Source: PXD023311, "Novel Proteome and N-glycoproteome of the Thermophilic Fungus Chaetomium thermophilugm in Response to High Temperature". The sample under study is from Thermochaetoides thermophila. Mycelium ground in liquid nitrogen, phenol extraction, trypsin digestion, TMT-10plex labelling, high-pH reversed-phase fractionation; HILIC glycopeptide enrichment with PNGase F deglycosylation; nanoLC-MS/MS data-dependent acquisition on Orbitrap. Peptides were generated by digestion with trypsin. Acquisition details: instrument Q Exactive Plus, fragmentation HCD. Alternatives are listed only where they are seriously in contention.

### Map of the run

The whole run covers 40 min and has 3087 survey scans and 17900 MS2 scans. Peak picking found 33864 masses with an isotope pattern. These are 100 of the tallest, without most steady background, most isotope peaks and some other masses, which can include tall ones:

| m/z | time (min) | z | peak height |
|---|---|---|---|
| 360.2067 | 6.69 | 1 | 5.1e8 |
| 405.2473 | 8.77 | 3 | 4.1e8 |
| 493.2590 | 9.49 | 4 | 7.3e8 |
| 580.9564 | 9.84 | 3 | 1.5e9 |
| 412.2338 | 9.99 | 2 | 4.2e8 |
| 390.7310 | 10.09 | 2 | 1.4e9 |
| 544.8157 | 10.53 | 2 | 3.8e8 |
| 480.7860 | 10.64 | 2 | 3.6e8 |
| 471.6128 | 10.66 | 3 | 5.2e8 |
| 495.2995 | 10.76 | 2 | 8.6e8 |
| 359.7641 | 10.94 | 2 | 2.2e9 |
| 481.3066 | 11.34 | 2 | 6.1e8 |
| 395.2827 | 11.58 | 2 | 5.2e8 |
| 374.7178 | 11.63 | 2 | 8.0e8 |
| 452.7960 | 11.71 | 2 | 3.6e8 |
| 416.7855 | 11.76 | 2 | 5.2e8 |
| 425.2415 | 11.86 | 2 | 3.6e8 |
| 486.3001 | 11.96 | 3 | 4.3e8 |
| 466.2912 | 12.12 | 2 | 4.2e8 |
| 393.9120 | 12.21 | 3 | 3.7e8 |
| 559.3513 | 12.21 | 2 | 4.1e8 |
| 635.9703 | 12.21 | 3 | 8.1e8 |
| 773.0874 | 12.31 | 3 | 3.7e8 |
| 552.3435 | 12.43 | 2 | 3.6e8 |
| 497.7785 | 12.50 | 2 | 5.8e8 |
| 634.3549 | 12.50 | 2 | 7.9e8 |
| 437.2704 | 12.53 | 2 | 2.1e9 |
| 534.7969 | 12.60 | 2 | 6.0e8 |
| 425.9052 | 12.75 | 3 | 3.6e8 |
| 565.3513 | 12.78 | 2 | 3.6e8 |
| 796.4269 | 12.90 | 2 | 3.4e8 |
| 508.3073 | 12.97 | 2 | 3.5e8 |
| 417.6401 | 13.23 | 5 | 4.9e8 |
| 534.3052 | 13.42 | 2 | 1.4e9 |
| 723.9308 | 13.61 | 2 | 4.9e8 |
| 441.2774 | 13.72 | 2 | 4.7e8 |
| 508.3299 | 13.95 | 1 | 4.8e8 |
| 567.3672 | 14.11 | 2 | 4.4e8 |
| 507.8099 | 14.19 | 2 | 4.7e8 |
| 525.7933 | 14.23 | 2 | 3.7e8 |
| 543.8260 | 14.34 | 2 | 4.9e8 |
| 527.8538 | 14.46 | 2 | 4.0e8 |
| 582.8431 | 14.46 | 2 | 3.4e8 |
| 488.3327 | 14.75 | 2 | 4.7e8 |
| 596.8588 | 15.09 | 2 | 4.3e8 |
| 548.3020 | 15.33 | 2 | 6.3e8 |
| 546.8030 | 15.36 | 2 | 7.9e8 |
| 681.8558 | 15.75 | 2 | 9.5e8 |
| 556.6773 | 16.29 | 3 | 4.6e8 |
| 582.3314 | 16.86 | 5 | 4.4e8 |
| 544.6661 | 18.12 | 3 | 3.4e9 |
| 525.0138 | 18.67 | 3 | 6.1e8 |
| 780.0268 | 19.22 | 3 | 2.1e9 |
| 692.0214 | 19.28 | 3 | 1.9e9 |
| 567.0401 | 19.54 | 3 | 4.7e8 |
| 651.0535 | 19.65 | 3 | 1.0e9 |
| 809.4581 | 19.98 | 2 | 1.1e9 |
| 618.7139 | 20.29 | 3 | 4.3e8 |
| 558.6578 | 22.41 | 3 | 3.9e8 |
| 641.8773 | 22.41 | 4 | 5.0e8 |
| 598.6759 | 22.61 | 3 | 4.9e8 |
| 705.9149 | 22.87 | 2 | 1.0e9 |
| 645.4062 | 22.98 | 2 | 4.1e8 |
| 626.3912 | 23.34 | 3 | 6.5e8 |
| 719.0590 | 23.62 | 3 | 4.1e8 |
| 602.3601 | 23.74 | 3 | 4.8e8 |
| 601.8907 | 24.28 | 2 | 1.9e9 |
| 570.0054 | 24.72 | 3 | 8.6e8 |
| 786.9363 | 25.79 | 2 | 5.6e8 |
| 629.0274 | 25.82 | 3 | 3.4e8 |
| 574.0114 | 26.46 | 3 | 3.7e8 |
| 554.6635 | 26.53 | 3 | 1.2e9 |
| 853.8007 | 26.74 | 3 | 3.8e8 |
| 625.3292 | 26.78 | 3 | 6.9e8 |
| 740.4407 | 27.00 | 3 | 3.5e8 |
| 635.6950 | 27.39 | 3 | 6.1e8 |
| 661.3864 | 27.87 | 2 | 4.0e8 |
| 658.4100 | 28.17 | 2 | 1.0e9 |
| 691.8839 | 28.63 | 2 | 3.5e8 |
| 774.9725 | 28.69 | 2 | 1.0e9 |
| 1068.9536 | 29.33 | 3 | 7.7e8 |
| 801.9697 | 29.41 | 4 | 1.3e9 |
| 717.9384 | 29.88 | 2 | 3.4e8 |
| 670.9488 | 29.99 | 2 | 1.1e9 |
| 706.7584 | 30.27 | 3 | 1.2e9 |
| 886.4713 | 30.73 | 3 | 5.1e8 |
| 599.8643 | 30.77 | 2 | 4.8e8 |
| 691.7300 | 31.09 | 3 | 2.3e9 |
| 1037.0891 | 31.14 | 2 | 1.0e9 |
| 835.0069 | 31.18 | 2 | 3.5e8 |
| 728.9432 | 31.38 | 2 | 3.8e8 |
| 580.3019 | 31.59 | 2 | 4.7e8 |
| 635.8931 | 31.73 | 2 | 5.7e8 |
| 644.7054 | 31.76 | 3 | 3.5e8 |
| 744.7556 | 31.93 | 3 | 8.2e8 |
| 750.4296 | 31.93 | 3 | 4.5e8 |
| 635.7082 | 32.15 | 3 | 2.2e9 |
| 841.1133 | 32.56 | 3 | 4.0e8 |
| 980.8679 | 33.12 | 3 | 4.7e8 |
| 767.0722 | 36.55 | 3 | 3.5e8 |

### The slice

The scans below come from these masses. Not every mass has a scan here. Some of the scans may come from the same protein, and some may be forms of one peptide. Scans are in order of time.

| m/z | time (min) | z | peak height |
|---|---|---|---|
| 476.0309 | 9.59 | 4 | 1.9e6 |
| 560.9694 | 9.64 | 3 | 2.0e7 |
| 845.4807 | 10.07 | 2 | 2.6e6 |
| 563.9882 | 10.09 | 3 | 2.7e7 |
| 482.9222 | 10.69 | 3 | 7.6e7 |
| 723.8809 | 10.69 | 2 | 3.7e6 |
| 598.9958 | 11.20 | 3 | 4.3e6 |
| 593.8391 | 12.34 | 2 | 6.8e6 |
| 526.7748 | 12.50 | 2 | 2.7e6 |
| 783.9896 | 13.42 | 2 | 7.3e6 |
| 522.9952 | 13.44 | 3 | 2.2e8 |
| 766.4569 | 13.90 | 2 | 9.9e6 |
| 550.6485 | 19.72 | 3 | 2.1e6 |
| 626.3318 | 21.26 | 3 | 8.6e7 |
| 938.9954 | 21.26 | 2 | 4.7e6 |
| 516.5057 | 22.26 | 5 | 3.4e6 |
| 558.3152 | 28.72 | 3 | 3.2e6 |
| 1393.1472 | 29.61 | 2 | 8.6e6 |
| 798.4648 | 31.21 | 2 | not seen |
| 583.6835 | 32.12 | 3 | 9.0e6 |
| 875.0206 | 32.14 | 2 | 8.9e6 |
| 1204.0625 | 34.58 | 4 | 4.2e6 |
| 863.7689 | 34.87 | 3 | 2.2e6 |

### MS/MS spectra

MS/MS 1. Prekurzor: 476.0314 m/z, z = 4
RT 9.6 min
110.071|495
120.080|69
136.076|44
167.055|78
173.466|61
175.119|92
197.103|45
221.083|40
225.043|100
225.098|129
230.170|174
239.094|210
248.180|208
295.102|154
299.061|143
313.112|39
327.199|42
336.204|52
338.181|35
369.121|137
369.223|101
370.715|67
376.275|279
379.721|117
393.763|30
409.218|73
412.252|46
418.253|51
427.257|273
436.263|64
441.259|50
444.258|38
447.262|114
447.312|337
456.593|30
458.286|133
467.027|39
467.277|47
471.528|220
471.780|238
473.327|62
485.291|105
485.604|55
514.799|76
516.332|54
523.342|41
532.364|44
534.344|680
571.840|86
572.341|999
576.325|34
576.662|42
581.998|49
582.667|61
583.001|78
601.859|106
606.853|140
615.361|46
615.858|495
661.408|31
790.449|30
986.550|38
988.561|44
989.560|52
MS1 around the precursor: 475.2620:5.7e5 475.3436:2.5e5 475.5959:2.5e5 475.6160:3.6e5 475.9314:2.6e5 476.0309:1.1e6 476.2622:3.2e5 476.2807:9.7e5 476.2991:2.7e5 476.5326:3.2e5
Assignments: y1 376.275, y2 447.312, y3 534.344, y4²⁺ 336.204, y5²⁺ 379.721, y7 986.550, b3²⁺ 393.763, b4²⁺ 458.286, b6²⁺ 572.341, b7²⁺ 615.858, b8³⁺ 456.593, b9³⁺ 485.604, y3-H2O 516.332, y4-H2O²⁺ 327.199, y5-H2O²⁺ 370.715, b7-H2O²⁺ 606.853, prec-H2O⁴⁺ 471.528, prec-NH3⁴⁺ 471.780, int SH-CO 197.103, int SH 225.098, int K(+229.16)QE 615.361, imm. H 110.071, whole tag 230.170
Likeliest peptide: (+229.16)-AK(+229.16)QELDSHSAK(+229.16) (confidence 0.99)
Protein: FHA domain-containing protein (CTHT_0004180, G0RZU1, Chaetomium thermophilum)

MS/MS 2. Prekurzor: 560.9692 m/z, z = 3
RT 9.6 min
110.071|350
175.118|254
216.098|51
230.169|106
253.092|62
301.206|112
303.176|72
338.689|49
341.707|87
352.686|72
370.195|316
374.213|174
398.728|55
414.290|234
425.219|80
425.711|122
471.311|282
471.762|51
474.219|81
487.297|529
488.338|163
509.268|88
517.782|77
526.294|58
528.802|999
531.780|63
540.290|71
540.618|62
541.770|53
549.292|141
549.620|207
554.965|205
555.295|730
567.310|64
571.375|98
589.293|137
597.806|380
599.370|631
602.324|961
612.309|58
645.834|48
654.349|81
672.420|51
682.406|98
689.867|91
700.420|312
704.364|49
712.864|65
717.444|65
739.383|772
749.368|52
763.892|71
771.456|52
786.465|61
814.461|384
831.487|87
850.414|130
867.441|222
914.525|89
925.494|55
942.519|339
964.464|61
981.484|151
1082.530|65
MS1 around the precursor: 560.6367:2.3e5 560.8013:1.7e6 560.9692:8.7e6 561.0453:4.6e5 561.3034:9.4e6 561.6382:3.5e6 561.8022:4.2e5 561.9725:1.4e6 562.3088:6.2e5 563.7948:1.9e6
Assignments: y1 175.118, y2 303.176, y3 374.213, y4 487.297, y5 602.324, y6 739.383, y6²⁺ 370.195, y7 867.441, y8 981.484, y9 1082.530, y9²⁺ 541.770, b1 301.206, b2 414.290, b3 471.311, b4 599.370, b5 700.420, b6 814.461, b7 942.519, b8²⁺ 540.290, b9²⁺ 597.806, b10²⁺ 654.349, b11²⁺ 689.867, y7-NH3 850.414, y7-H2O²⁺ 425.219, y7-NH3²⁺ 425.711, y8-NH3 964.464, b5-H2O 682.406, b7-NH3 925.494, b8-NH3²⁺ 531.780, b9-NH3²⁺ 589.293, b10-NH3²⁺ 645.834, a4 571.375, a5 672.420, a6 786.465, a7 914.525, prec-H2O³⁺ 554.965, prec-NH3³⁺ 555.295, int TN 216.098, int HD 253.092, imm. H 110.071, whole tag 230.169
Likeliest peptide: (+229.16)-ALGQTNQHDLAQR (confidence 0.99)
Protein: DUF1996 domain-containing protein (CTHT_0065220, G0SG66, Chaetomium thermophilum)

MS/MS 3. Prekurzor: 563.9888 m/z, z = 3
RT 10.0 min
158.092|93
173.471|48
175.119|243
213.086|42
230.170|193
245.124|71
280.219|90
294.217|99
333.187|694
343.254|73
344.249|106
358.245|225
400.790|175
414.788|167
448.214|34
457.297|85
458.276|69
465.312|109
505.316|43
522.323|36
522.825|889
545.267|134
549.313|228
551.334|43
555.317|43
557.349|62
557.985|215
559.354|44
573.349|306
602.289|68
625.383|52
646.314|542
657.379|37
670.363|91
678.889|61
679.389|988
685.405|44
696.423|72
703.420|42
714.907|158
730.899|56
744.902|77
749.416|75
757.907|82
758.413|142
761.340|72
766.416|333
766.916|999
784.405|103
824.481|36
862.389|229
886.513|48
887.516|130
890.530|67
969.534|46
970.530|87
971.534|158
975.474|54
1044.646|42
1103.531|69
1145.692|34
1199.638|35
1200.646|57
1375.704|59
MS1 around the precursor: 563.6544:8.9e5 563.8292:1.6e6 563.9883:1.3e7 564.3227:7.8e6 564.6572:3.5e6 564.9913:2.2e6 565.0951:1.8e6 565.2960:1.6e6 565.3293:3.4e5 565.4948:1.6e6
Assignments: y1 175.119, y3 333.187, y4 448.214, y5 545.267, y6 646.314, y7 761.340, y8 862.389, y9 975.474, y10 1103.531, b1²⁺ 294.217, b2²⁺ 358.245, b3²⁺ 414.788, b4²⁺ 465.312, b5 1044.646, b5²⁺ 522.825, b6 1145.692, b6²⁺ 573.349, b8²⁺ 679.389, b9²⁺ 714.907, y1-NH3 158.092, y2-NH3 245.124, b10-H2O²⁺ 749.416, prec-H2O³⁺ 557.985, int PD 213.086, whole tag 230.170
Likeliest peptide: (+229.16)-K(+229.16)QITDTPDASR (confidence 0.99)
Protein: non-specific serine/threonine protein kinase (CTHT_0007940, G0RZX2, Chaetomium thermophilum)

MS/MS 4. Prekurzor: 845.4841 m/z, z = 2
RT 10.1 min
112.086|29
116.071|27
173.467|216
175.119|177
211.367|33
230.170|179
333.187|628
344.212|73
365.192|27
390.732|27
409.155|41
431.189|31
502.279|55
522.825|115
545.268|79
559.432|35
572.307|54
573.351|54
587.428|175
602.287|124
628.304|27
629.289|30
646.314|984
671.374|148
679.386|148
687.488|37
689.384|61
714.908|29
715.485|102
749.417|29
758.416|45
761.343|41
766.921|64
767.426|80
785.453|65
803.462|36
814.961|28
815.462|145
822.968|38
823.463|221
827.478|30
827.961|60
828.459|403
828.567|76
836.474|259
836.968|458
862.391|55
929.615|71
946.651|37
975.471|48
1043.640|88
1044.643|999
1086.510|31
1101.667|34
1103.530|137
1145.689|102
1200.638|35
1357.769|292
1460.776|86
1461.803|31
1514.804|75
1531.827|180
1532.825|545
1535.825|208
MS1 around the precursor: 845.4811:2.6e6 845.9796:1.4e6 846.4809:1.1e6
The same neutral mass as scan 3, at another charge and at about the same time. The peaks in common include scan 3's y1, y3, y5, y6, y7, y8, y9 and y10.
Assignments: y1 175.119, y3 333.187, y5 545.268, y6 646.314, y7 761.343, y8 862.391, y9 975.471, y10 1103.530, b1 587.428, b2 715.485, b3 828.567, b4 929.615, b5 1044.643, b5²⁺ 522.825, b6 1145.689, b6²⁺ 573.351, b8 1357.769, b8²⁺ 679.386, b9²⁺ 714.908, b10²⁺ 758.416, y4-NH3 431.189, y6-H2O 628.304, y6-NH3 629.289, y10-NH3 1086.510, b10-H2O²⁺ 749.417, a1 559.432, a2 687.488, prec-H2O²⁺ 836.474, prec-NH3²⁺ 836.968, imm. R-NH3 112.086, whole tag 230.170
Likeliest peptide: (+229.16)-K(+229.16)QITDTPDASR (confidence 0.90)
Protein: non-specific serine/threonine protein kinase (CTHT_0007940, G0RZX2, Chaetomium thermophilum)

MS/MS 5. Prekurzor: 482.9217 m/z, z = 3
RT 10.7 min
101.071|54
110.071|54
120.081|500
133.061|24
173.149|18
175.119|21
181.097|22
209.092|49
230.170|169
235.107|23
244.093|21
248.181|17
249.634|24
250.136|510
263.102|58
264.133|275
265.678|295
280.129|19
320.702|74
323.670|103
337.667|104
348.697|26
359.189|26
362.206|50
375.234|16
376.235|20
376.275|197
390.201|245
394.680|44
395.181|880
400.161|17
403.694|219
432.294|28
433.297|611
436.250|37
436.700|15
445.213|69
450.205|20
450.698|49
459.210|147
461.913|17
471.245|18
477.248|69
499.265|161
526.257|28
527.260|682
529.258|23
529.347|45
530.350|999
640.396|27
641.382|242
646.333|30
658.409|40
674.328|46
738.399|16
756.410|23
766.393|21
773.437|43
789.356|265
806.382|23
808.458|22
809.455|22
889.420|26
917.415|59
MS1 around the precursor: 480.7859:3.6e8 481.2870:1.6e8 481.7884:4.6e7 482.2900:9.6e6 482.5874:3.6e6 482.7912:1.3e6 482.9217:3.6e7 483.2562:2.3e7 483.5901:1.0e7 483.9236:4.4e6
Assignments: y1 376.275, y2 433.297, y3 530.350, y3²⁺ 265.678, y4 658.409, y5 773.437, b1 390.201, b2 527.260, b2²⁺ 264.133, b3 674.328, b3²⁺ 337.667, b4 789.356, b4²⁺ 395.181, b5 917.415, b5²⁺ 459.210, y4-H2O 640.396, y4-NH3 641.382, y5-NH3 756.410, b5-H2O²⁺ 450.205, b5-NH3²⁺ 450.698, a1 362.206, a2 499.265, a3 646.333, a5 889.420, prec-NH3³⁺ 477.248, int FD-CO 235.107, int DQ 244.093, int FD 263.102, int HFD 400.161, imm. Q 101.071, imm. H 110.071, imm. F 120.081, whole tag 230.170
Likeliest peptide: (+229.16)-C(+57.02)HFDQPGK(+229.16) (confidence 0.99)
Protein: 60S ribosomal protein L13 (CTHT_0045000, G0S992, Chaetomium thermophilum)

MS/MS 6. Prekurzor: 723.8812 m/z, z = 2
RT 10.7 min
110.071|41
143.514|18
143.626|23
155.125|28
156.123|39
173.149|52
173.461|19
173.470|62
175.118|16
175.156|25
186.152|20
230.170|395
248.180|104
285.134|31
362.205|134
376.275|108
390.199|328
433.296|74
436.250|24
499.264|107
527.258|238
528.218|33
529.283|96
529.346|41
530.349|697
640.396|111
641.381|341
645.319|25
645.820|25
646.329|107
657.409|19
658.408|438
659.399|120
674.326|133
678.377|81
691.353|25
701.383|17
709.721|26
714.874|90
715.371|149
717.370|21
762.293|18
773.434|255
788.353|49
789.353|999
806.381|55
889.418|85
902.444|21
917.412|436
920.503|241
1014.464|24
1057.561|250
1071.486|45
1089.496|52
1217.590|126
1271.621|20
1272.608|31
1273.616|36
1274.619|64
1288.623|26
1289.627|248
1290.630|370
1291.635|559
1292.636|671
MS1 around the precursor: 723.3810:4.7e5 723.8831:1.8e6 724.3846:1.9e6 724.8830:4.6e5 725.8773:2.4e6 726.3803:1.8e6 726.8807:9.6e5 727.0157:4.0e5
Same neutral mass as scan 5, at another charge and at about the same time. Shared peaks include scan 5's b3, b4, b5, y1, y2, y3, y4 and y5.
Assignments: y1 376.275, y2 433.296, y3 530.349, y4 658.408, y5 773.434, y6 920.503, y7 1057.561, y7²⁺ 529.283, b1 390.199, b2 527.258, b3 674.326, b4 789.353, b5 917.412, b6 1014.464, b7 1071.486, y4-H2O 640.396, y4-NH3 641.381, a1 362.205, a2 499.264, a3 646.329, a5 889.418, prec-H2O²⁺ 714.874, prec-NH3²⁺ 715.371, int HF 285.134, int HFDQ 528.218, imm. H 110.071, whole tag 230.170
Likeliest peptide: (+229.16)-C(+57.02)HFDQPGK(+229.16) (confidence 0.99)
Protein: 60S ribosomal protein L13 (CTHT_0045000, G0S992, Chaetomium thermophilum)

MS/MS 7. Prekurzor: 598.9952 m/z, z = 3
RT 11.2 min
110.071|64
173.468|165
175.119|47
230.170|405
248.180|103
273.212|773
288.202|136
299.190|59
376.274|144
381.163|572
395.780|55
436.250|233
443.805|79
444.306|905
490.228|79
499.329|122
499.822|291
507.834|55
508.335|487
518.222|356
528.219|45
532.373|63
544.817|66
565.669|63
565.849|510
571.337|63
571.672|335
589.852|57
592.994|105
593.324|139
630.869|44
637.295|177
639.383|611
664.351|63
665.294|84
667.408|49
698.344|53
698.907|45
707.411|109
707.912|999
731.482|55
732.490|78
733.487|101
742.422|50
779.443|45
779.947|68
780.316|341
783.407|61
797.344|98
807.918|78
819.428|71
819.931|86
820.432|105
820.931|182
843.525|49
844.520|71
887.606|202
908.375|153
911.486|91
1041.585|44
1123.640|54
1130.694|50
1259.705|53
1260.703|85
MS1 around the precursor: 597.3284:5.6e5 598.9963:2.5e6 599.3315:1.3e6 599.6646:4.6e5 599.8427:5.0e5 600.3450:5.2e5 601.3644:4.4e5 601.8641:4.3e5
Assignments: y1 376.274, y3²⁺ 395.780, y4 887.606, y4²⁺ 444.306, y5²⁺ 508.335, y6 1130.694, y6²⁺ 565.849, y7²⁺ 639.383, y8²⁺ 707.912, b1 381.163, b2 518.222, b3 665.294, b4 780.316, b5 908.375, y5-NH3²⁺ 499.822, y7-NH3²⁺ 630.869, y8-H2O²⁺ 698.907, a2 490.228, a3 637.295, prec-H2O³⁺ 592.994, prec-NH3³⁺ 593.324, int HFDQ 528.219, imm. H 110.071, whole tag 230.170
Likeliest peptide: (+229.16)-C(+47.98)HFDQPGK(+229.16)K(+229.16) (confidence 0.90)
Protein: 60S ribosomal protein L13 (CTHT_0045000, G0S992, Chaetomium thermophilum)

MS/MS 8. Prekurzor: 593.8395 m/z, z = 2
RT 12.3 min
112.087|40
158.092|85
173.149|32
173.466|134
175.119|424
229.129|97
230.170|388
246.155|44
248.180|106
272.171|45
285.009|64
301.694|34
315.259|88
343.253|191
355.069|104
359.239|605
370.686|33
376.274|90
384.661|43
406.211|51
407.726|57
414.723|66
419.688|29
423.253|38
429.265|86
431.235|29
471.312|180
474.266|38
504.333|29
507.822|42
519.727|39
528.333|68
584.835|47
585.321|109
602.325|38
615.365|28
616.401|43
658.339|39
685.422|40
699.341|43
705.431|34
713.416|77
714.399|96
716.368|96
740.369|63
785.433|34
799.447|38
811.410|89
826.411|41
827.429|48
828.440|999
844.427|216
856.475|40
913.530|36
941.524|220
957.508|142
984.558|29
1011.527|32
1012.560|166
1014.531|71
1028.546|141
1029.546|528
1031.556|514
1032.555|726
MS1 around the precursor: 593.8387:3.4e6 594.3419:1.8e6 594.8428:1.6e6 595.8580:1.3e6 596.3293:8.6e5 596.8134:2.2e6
Assignments: y1 175.119, y2 246.155, y3 359.239, y4 474.266, y5 602.325, y6 716.368, y7 844.427, b1 343.253, b2 471.312, b4 713.416, b5 828.440, b6 941.524, b7 1012.560, y1-NH3 158.092, y2-NH3 229.129, y6-NH3 699.341, y7-H2O 826.411, b5-NH3 811.410, a1 315.259, a4 685.422, a6 913.530, prec-H2O²⁺ 584.835, prec-NH3²⁺ 585.321, imm. R-NH3 112.087, whole tag 230.170
Likeliest peptide: (+229.16)-LQNQDLAR (confidence 0.99)
Protein: FHA domain-containing protein (CTHT_0004180, G0RZU1, Chaetomium thermophilum)

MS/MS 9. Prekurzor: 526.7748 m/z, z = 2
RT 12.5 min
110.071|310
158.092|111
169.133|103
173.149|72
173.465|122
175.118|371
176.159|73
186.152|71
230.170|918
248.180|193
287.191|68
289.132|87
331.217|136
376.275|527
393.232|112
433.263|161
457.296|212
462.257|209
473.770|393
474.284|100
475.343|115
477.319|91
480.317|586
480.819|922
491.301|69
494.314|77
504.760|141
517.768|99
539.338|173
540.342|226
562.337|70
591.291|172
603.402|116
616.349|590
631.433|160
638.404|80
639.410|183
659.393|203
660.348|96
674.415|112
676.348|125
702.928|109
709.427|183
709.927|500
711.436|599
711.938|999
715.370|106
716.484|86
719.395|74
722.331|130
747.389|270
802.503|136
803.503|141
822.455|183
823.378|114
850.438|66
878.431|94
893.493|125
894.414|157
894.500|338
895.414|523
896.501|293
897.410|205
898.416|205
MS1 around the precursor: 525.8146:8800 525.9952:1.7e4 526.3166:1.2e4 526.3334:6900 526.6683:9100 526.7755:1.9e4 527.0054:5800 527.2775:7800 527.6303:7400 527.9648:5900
Assignments: y1 175.118, y5 591.291, y6 722.331, b1 331.217, b2 462.257, b5 747.389, b6 878.431, y1-NH3 158.092, y2-NH3 289.132, a5 719.395, a6 850.438, prec-H2O²⁺ 517.768, whole tag 230.170
Likeliest peptide: (+229.16)-TMPTSMR (confidence 0.75)
Protein: Uncharacterized protein (CTHT_0022180, G0S413, Chaetomium thermophilum), if the peptide is right

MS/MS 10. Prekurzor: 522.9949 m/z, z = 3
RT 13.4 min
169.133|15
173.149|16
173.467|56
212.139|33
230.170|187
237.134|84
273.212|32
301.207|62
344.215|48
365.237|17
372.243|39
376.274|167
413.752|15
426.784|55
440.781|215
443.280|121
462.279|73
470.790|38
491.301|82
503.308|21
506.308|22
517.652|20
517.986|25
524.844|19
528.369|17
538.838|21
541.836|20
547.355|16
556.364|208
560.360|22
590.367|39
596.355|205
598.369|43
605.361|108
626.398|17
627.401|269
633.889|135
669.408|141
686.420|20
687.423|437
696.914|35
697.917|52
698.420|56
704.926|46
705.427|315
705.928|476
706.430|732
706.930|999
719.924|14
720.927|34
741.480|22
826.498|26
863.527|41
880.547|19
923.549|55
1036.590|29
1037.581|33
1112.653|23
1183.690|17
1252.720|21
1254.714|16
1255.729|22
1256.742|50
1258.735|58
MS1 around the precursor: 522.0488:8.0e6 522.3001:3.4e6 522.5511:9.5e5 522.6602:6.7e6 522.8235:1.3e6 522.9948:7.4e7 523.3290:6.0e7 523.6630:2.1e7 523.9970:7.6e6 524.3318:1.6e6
Assignments: y1 376.274, y2 491.301, y3 590.367, y4 687.423, y4²⁺ 344.215, y6²⁺ 470.790, y7²⁺ 506.308, y9²⁺ 598.369, y10²⁺ 633.889, b1 301.207, b2 372.243, b3 443.280, b4 556.364, b5 627.401, b7 880.547, b7²⁺ 440.781, b9²⁺ 538.838, b10²⁺ 596.355, y4-H2O 669.408, y5-NH3 826.498, y5-NH3²⁺ 413.752, y6-NH3 923.549, y6-NH3²⁺ 462.279, b7-NH3 863.527, a1 273.212, a4 528.369, whole tag 230.170
Likeliest peptide: (+229.16)-AAALAPRPVDK(+229.16) (confidence 0.99)
Protein: 60S ribosomal protein L13 (CTHT_0045000, G0S992, Chaetomium thermophilum)

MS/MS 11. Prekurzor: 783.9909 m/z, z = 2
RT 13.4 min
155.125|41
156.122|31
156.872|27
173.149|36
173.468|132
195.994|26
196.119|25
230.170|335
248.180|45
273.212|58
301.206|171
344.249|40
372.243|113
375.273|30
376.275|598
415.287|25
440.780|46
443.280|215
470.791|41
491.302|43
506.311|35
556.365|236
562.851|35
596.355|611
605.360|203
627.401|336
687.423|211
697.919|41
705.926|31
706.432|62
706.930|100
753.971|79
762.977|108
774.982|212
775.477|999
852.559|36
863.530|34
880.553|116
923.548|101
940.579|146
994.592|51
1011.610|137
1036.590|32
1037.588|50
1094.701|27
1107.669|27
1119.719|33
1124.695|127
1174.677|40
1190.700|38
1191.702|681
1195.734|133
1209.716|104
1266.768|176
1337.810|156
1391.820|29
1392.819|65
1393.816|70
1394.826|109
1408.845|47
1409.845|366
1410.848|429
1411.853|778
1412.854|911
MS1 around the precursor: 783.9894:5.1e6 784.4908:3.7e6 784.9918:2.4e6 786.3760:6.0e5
Same neutral mass as scan 10, at another charge and at about the same time. The peaks in common include that scan's b7, b7²⁺, b10²⁺, y1, y2, y4, y6²⁺ and y7²⁺.
Assignments: y1 376.275, y2 491.302, y4 687.423, y6 940.579, y6²⁺ 470.791, y7 1011.610, y7²⁺ 506.311, y8 1124.695, y8²⁺ 562.851, y9 1195.734, y10 1266.768, b1 301.206, b2 372.243, b3 443.280, b4 556.365, b5 627.401, b7 880.553, b7²⁺ 440.780, b10 1191.702, b10²⁺ 596.355, y6-NH3 923.548, y7-NH3 994.592, y8-NH3 1107.669, b7-NH3 863.530, b10-NH3 1174.677, a1 273.212, a2 344.249, a3 415.287, a7 852.559, prec-H2O²⁺ 774.982, prec-NH3²⁺ 775.477, whole tag 230.170
Likeliest peptide: (+229.16)-AAALAPRPVDK(+229.16) (confidence 0.99)
Protein: 60S ribosomal protein L13 (CTHT_0045000, G0S992, Chaetomium thermophilum)

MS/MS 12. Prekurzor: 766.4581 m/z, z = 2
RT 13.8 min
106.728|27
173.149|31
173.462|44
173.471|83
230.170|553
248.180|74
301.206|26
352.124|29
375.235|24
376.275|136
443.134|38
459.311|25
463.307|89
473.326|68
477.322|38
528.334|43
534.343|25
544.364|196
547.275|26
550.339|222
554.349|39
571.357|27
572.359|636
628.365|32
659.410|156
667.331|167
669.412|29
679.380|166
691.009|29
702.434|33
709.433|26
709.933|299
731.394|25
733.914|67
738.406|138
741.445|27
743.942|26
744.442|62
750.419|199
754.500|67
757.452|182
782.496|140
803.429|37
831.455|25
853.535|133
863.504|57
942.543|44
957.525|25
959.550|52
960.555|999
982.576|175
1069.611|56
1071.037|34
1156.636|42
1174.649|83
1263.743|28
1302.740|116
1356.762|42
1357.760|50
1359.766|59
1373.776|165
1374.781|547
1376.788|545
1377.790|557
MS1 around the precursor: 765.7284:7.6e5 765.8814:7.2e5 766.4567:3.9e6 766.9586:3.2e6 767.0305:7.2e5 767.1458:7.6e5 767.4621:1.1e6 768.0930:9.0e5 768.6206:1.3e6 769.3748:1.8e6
Assignments: y1 376.275, y2 463.307, y3 550.339, y4 679.380, y5 750.419, y6 863.504, y7 960.555, y8²⁺ 659.410, y9²⁺ 709.933, b3 572.359, b4 669.412, b5 782.496, b6 853.535, b7 982.576, b8 1069.611, b9 1156.636, y7-H2O 942.543, b3-H2O 554.349, a3 544.364, a5 754.500, prec-H2O²⁺ 757.452, int TK(+229.16) 459.311, whole tag 230.170
Likeliest peptide: (+42.01)-ATK(+229.16)PLAESSK(+229.16) (confidence 0.99)
Protein: LCCL domain-containing protein (CTHT_0017330, G0S2I3, Chaetomium thermophilum)

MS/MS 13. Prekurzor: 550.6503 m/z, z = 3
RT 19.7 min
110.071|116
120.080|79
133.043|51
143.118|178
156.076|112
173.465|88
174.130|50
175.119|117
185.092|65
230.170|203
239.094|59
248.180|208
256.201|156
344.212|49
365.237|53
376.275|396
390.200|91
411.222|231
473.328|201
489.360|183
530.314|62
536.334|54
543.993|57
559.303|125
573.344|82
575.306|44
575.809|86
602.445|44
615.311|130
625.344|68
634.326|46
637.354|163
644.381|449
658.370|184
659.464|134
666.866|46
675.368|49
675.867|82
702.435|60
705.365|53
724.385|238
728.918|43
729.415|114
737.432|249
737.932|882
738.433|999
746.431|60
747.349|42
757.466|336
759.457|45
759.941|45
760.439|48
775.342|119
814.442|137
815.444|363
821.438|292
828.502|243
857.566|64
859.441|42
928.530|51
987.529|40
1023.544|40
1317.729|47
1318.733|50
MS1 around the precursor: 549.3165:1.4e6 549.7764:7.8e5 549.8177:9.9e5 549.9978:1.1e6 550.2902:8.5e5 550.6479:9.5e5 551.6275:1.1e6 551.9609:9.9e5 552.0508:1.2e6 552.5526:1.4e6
Assignments: nothing assigned
Likeliest peptide: unassigned

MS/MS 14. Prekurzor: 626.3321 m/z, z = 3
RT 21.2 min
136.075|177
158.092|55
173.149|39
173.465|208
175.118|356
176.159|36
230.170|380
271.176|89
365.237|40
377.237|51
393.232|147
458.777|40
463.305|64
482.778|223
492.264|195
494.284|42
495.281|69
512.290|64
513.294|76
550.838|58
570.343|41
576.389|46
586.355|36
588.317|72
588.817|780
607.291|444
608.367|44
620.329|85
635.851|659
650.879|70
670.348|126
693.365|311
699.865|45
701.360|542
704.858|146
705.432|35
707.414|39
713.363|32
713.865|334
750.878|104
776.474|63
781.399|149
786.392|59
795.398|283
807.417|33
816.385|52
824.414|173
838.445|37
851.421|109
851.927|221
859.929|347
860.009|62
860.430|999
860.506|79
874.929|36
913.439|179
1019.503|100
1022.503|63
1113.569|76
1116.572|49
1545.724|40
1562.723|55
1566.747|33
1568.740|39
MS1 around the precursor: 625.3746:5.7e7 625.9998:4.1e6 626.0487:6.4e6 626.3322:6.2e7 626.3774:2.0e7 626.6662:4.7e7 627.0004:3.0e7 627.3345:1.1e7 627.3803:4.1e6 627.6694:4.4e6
Assignments: y1 175.118, y5 701.360, y6 816.385, y7 913.439, y8²⁺ 635.851, y9²⁺ 693.365, y10²⁺ 750.878, b1 377.237, b2 492.264, b3 607.291, b4²⁺ 482.778, b6²⁺ 588.817, b7²⁺ 670.348, b8²⁺ 713.865, b9²⁺ 795.398, y1-NH3 158.092, y2-NH3 271.176, b8-H2O²⁺ 704.858, b9-H2O²⁺ 786.392, prec-H2O³⁺ 620.329, int DK(+229.16)P 570.343, int DDK(+229.16) 588.317, imm. Y 136.075, whole tag 230.170
Likeliest peptide: (+229.16)-FDDK(+229.16)PDYSYLR (confidence 0.99)
Protein: non-specific serine/threonine protein kinase (CTHT_0007940, G0RZX2, Chaetomium thermophilum)

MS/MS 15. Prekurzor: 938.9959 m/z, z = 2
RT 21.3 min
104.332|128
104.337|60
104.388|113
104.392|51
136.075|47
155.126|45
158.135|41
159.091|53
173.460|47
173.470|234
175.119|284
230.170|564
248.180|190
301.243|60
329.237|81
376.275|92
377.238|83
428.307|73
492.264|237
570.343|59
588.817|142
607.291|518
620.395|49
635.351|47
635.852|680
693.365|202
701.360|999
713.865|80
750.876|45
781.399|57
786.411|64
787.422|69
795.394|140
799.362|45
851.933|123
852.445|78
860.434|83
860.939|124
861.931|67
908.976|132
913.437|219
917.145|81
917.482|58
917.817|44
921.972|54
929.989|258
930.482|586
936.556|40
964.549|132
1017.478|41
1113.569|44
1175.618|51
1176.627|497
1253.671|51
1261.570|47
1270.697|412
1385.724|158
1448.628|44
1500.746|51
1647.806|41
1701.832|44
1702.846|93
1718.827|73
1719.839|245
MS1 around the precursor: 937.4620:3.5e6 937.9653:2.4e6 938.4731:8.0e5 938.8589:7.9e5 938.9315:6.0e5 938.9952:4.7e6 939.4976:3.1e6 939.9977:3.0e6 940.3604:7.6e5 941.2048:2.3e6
Same neutral mass as scan 14, at another charge and at about the same time. Shared peaks include that scan's b8²⁺, b9²⁺, y1, y5, y7, y8²⁺, y9²⁺ and y10²⁺.
Assignments: y1 175.119, y5 701.360, y7 913.437, y8 1270.697, y8²⁺ 635.852, y9 1385.724, y9²⁺ 693.365, y10 1500.746, y10²⁺ 750.876, b1 377.238, b2 492.264, b3 607.291, b4 964.549, b6 1176.627, b6²⁺ 588.817, b8²⁺ 713.865, b9²⁺ 795.394, b10²⁺ 851.933, y6-NH3 799.362, y8-NH3 1253.671, a4 936.556, prec-H2O²⁺ 929.989, prec-NH3²⁺ 930.482, int DK(+229.16)P 570.343, imm. Y 136.075, whole tag 230.170
Likeliest peptide: (+229.16)-FDDK(+229.16)PDYSYLR (confidence 0.99)
Protein: non-specific serine/threonine protein kinase (CTHT_0007940, G0RZX2, Chaetomium thermophilum)

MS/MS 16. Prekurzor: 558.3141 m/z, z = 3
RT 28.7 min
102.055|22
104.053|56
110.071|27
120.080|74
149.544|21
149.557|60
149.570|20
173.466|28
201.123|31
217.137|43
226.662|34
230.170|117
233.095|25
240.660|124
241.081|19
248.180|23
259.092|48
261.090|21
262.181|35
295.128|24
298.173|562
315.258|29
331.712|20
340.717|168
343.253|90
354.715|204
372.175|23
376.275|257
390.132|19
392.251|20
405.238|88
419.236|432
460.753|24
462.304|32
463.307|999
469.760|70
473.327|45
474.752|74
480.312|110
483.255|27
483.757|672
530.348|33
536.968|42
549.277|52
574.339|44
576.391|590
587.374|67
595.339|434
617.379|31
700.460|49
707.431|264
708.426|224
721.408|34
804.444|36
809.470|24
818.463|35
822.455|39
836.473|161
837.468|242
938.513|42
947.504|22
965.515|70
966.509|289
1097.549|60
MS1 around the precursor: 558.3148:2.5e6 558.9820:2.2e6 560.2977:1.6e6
Assignments: y1 376.275, y2 463.307, y3 576.391, y4 707.431, y5 836.473, y6 965.515, b1 343.253, b2 480.312, b2²⁺ 240.660, b3 595.339, b3²⁺ 298.173, b4 708.426, b4²⁺ 354.715, b5 837.468, b5²⁺ 419.236, b6 966.509, b6²⁺ 483.757, b7 1097.549, b7²⁺ 549.277, y5-H2O 818.463, y6-H2O 947.504, b2-H2O 462.304, b6-H2O²⁺ 474.752, a1 315.258, a5 809.470, a6 938.513, int LS 201.123, int EM-CO 233.095, int EE-H2O 241.081, int EE 259.092, int EM 261.090, int LEE 372.175, int EEM 390.132, imm. E 102.055, imm. M 104.053, imm. H 110.071, whole tag 230.170
Likeliest peptide: (+229.16)-IHDLEEMLSK(+229.16) (confidence 0.99)
Protein: FHA domain-containing protein (CTHT_0004180, G0RZU1, Chaetomium thermophilum)

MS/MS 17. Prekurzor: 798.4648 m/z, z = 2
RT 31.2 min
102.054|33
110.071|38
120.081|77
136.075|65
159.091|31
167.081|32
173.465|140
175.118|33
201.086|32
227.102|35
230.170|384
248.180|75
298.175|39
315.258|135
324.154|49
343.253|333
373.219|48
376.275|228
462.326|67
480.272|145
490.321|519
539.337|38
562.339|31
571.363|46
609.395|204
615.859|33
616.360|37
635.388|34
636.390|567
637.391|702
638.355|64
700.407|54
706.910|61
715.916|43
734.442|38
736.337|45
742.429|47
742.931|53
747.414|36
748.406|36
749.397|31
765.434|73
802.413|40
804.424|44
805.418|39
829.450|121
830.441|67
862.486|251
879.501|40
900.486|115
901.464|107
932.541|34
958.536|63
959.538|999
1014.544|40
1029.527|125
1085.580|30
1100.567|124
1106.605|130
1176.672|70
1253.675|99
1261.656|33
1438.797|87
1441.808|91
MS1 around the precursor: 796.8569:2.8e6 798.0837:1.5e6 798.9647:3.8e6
Assignments: y1 376.275, y2 539.337, y3 636.390, y4 765.434, y5 862.486, y6 959.538, y6²⁺ 480.272, y7 1106.605, y8 1253.675, b1 343.253, b2 490.321, b3 637.391, b4 734.442, y4-NH3 748.406, a1 315.258, a2 462.326, a3 609.395, int PE 227.102, int PPE 324.154, imm. E 102.054, imm. F 120.081, imm. Y 136.075, whole tag 230.170
Likeliest peptide: (+229.16)-LFFPPEPYK(+229.16) (confidence 0.99)
Protein: N(6)-L-threonylcarbamoyladenine synthase (CTHT_0059790, G0SEV0, Chaetomium thermophilum)

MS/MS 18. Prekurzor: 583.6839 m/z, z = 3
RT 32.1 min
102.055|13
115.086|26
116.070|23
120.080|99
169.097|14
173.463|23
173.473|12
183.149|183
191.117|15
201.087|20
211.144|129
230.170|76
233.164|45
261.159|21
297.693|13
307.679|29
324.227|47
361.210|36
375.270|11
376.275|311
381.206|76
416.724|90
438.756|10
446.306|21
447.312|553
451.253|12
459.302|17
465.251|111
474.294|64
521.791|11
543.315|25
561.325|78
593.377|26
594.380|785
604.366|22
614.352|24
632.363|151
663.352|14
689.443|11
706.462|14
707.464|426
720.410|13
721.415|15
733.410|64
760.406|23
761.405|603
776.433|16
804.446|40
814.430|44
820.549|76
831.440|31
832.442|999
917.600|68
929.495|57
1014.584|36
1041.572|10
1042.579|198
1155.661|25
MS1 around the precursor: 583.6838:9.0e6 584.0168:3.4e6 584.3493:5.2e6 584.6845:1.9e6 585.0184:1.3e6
Assignments: y1 376.275, y2 447.312, y3 594.380, y3²⁺ 297.693, y4 707.464, y5 820.549, y6 917.600, y6²⁺ 459.302, b1 361.210, b2 474.294, b3 561.325, b4 632.363, b5 761.405, b6 832.442, b7 929.495, b8 1042.579, b9 1155.661, b3-H2O 543.315, b4-H2O 614.352, b6-H2O 814.430, a4 604.366, a5 733.410, a6 804.446, a8 1014.584, int AP 169.097, int PI-CO 183.149, int AE 201.087, int PI 211.144, int LF-CO 233.164, int LF 261.159, int PIL 324.227, imm. E 102.055, imm. F 120.080, whole tag 230.170
Likeliest peptide: (+229.16)-MISAEAPILFAK(+229.16) (confidence 0.99)
Protein: Core Histone H2A/H2B/H3 domain-containing protein (CTHT_0022520, G0S4E4, Chaetomium thermophilum)

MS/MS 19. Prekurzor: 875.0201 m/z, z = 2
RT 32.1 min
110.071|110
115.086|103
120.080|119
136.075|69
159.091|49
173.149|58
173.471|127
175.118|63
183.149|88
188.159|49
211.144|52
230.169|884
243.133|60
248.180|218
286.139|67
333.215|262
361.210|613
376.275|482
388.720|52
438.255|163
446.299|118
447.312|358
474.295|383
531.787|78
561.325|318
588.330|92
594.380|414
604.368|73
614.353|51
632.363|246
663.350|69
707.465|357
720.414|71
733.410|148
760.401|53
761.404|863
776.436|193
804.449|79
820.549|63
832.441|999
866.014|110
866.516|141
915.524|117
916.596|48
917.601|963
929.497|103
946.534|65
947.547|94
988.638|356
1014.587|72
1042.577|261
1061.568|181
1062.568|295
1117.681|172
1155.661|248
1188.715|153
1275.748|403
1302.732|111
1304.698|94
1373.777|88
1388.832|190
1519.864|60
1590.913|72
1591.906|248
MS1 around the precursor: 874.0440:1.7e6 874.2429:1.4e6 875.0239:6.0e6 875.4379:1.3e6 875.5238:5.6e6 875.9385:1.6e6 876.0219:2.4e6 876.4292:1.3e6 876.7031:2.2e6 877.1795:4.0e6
The same neutral mass as scan 18, at another charge and at about the same time. The peaks in common include that scan's b8, b9, y1, y2, y3, y4, y5 and y6.
Assignments: y1 376.275, y2 447.312, y3 594.380, y4 707.465, y5 820.549, y6 917.601, y7 988.638, y8 1117.681, y9 1188.715, y10 1275.748, y11 1388.832, b1 361.210, b2 474.295, b3 561.325, b4 632.363, b5 761.404, b6 832.441, b7 929.497, b8 1042.577, b9 1155.661, b10 1302.732, b11 1373.777, b4-H2O 614.353, a1 333.215, a2 446.299, a4 604.368, a5 733.410, a6 804.449, a8 1014.587, prec-H2O²⁺ 866.014, int PI-CO 183.149, int PI 211.144, imm. F 120.080, whole tag 230.169, prec-H2O²⁺ 13C 866.516
Likeliest peptide: (+229.16)-MISAEAPILFAK(+229.16) (confidence 0.99)
Protein: Core Histone H2A/H2B/H3 domain-containing protein (CTHT_0022520, G0S4E4, Chaetomium thermophilum)

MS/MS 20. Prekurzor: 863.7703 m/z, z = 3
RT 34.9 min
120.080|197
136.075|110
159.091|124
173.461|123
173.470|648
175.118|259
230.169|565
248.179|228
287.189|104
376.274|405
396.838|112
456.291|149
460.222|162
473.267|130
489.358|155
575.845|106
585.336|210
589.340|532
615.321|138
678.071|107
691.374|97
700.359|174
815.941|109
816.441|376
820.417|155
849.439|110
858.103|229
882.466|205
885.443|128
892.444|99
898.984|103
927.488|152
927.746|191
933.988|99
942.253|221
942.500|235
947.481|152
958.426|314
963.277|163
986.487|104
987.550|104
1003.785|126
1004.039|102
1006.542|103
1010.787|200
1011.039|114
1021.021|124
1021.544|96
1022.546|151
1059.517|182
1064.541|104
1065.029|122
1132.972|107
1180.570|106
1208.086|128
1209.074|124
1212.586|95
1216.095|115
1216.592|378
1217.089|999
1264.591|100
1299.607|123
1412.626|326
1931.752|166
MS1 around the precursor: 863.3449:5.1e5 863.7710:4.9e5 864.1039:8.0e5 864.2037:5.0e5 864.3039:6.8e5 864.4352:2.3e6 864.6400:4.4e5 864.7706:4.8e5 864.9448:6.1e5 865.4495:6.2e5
Assignments: y1 175.118, y7 958.426, y11 1412.626, y12²⁺ 885.443, b1 287.189, b2 473.267, b4 691.374, b5 820.417, b6²⁺ 589.340, b10²⁺ 816.441, b12²⁺ 947.481, b13²⁺ 1021.021, b14²⁺ 1064.541, b16²⁺ 1208.086, prec-NH3³⁺ 858.103, imm. F 120.080, imm. W 159.091, whole tag 230.169
Likeliest peptide: (+229.16)-GWFAEK(+229.16)PLEDMMFSWTR (confidence 0.99)
Protein: LCCL domain-containing protein (CTHT_0017330, G0S2I3, Chaetomium thermophilum)

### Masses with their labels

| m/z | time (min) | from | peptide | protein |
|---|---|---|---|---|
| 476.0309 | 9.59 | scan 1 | (+229.16)-AK(+229.16)QELDSHSAK(+229.16) | FHA domain-containing protein (G0RZU1) |
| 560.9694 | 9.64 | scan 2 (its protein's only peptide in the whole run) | (+229.16)-ALGQTNQHDLAQR | DUF1996 domain-containing protein (G0SG66) (rests on one peptide) |
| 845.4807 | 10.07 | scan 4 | (+229.16)-K(+229.16)QITDTPDASR | non-specific serine/threonine protein kinase (G0RZX2) |
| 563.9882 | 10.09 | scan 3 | (+229.16)-K(+229.16)QITDTPDASR | non-specific serine/threonine protein kinase (G0RZX2) |
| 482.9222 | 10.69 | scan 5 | (+229.16)-C(+57.02)HFDQPGK(+229.16) | 60S ribosomal protein L13 (G0S992) |
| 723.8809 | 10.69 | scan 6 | (+229.16)-C(+57.02)HFDQPGK(+229.16) | 60S ribosomal protein L13 (G0S992) |
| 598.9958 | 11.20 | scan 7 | (+229.16)-C(+47.98)HFDQPGK(+229.16)K(+229.16) | 60S ribosomal protein L13 (G0S992) |
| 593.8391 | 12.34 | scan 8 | (+229.16)-LQNQDLAR | FHA domain-containing protein (G0RZU1) |
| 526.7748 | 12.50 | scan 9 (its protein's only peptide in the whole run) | (+229.16)-TMPTSMR (uncertain) | Uncharacterized protein (G0S413), if the peptide is right (rests on one peptide) |
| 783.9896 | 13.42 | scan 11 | (+229.16)-AAALAPRPVDK(+229.16) | 60S ribosomal protein L13 (G0S992) |
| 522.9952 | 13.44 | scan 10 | (+229.16)-AAALAPRPVDK(+229.16) | 60S ribosomal protein L13 (G0S992) |
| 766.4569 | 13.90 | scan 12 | (+42.01)-ATK(+229.16)PLAESSK(+229.16) | LCCL domain-containing protein (G0S2I3) |
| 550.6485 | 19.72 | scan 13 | unknown | - |
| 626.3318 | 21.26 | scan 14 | (+229.16)-FDDK(+229.16)PDYSYLR | non-specific serine/threonine protein kinase (G0RZX2) |
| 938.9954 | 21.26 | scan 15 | (+229.16)-FDDK(+229.16)PDYSYLR | non-specific serine/threonine protein kinase (G0RZX2) |
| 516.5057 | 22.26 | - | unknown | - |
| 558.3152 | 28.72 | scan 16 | (+229.16)-IHDLEEMLSK(+229.16) | FHA domain-containing protein (G0RZU1) |
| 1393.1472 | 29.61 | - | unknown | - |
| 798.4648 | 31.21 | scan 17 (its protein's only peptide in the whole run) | (+229.16)-LFFPPEPYK(+229.16) | N(6)-L-threonylcarbamoyladenine synthase (G0SEV0) (rests on one peptide) |
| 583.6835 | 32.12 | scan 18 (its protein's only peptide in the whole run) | (+229.16)-MISAEAPILFAK(+229.16) | Core Histone H2A/H2B/H3 domain-containing protein (G0S4E4) (rests on one peptide) |
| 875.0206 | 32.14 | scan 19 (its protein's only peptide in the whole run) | (+229.16)-MISAEAPILFAK(+229.16) | Core Histone H2A/H2B/H3 domain-containing protein (G0S4E4) (rests on one peptide) |
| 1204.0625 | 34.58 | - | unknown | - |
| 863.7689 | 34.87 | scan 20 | (+229.16)-GWFAEK(+229.16)PLEDMMFSWTR | LCCL domain-containing protein (G0S2I3) |

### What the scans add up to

- Scans 1, 8 and 16: 3 peptides of FHA domain-containing protein (CTHT_0004180, G0RZU1, Chaetomium thermophilum). These scans cover residues 395-402 and 514-534 of its 845 residues.
- Scans 3, 4, 14 and 15: 2 peptides of non-specific serine/threonine protein kinase (CTHT_0007940, G0RZX2, Chaetomium thermophilum). These scans cover residues 271-281 and 350-360 of its 389 residues.
- Scans 5, 6, 7, 10 and 11: 3 peptides of 60S ribosomal protein L13 (CTHT_0045000, G0S992, Chaetomium thermophilum). These scans cover residues 24-32 and 43-53 of its 213 residues.
- Scans 12 and 20: 2 peptides of LCCL domain-containing protein (CTHT_0017330, G0S2I3, Chaetomium thermophilum). These scans cover residues 2-11 and 598-614 of its 658 residues.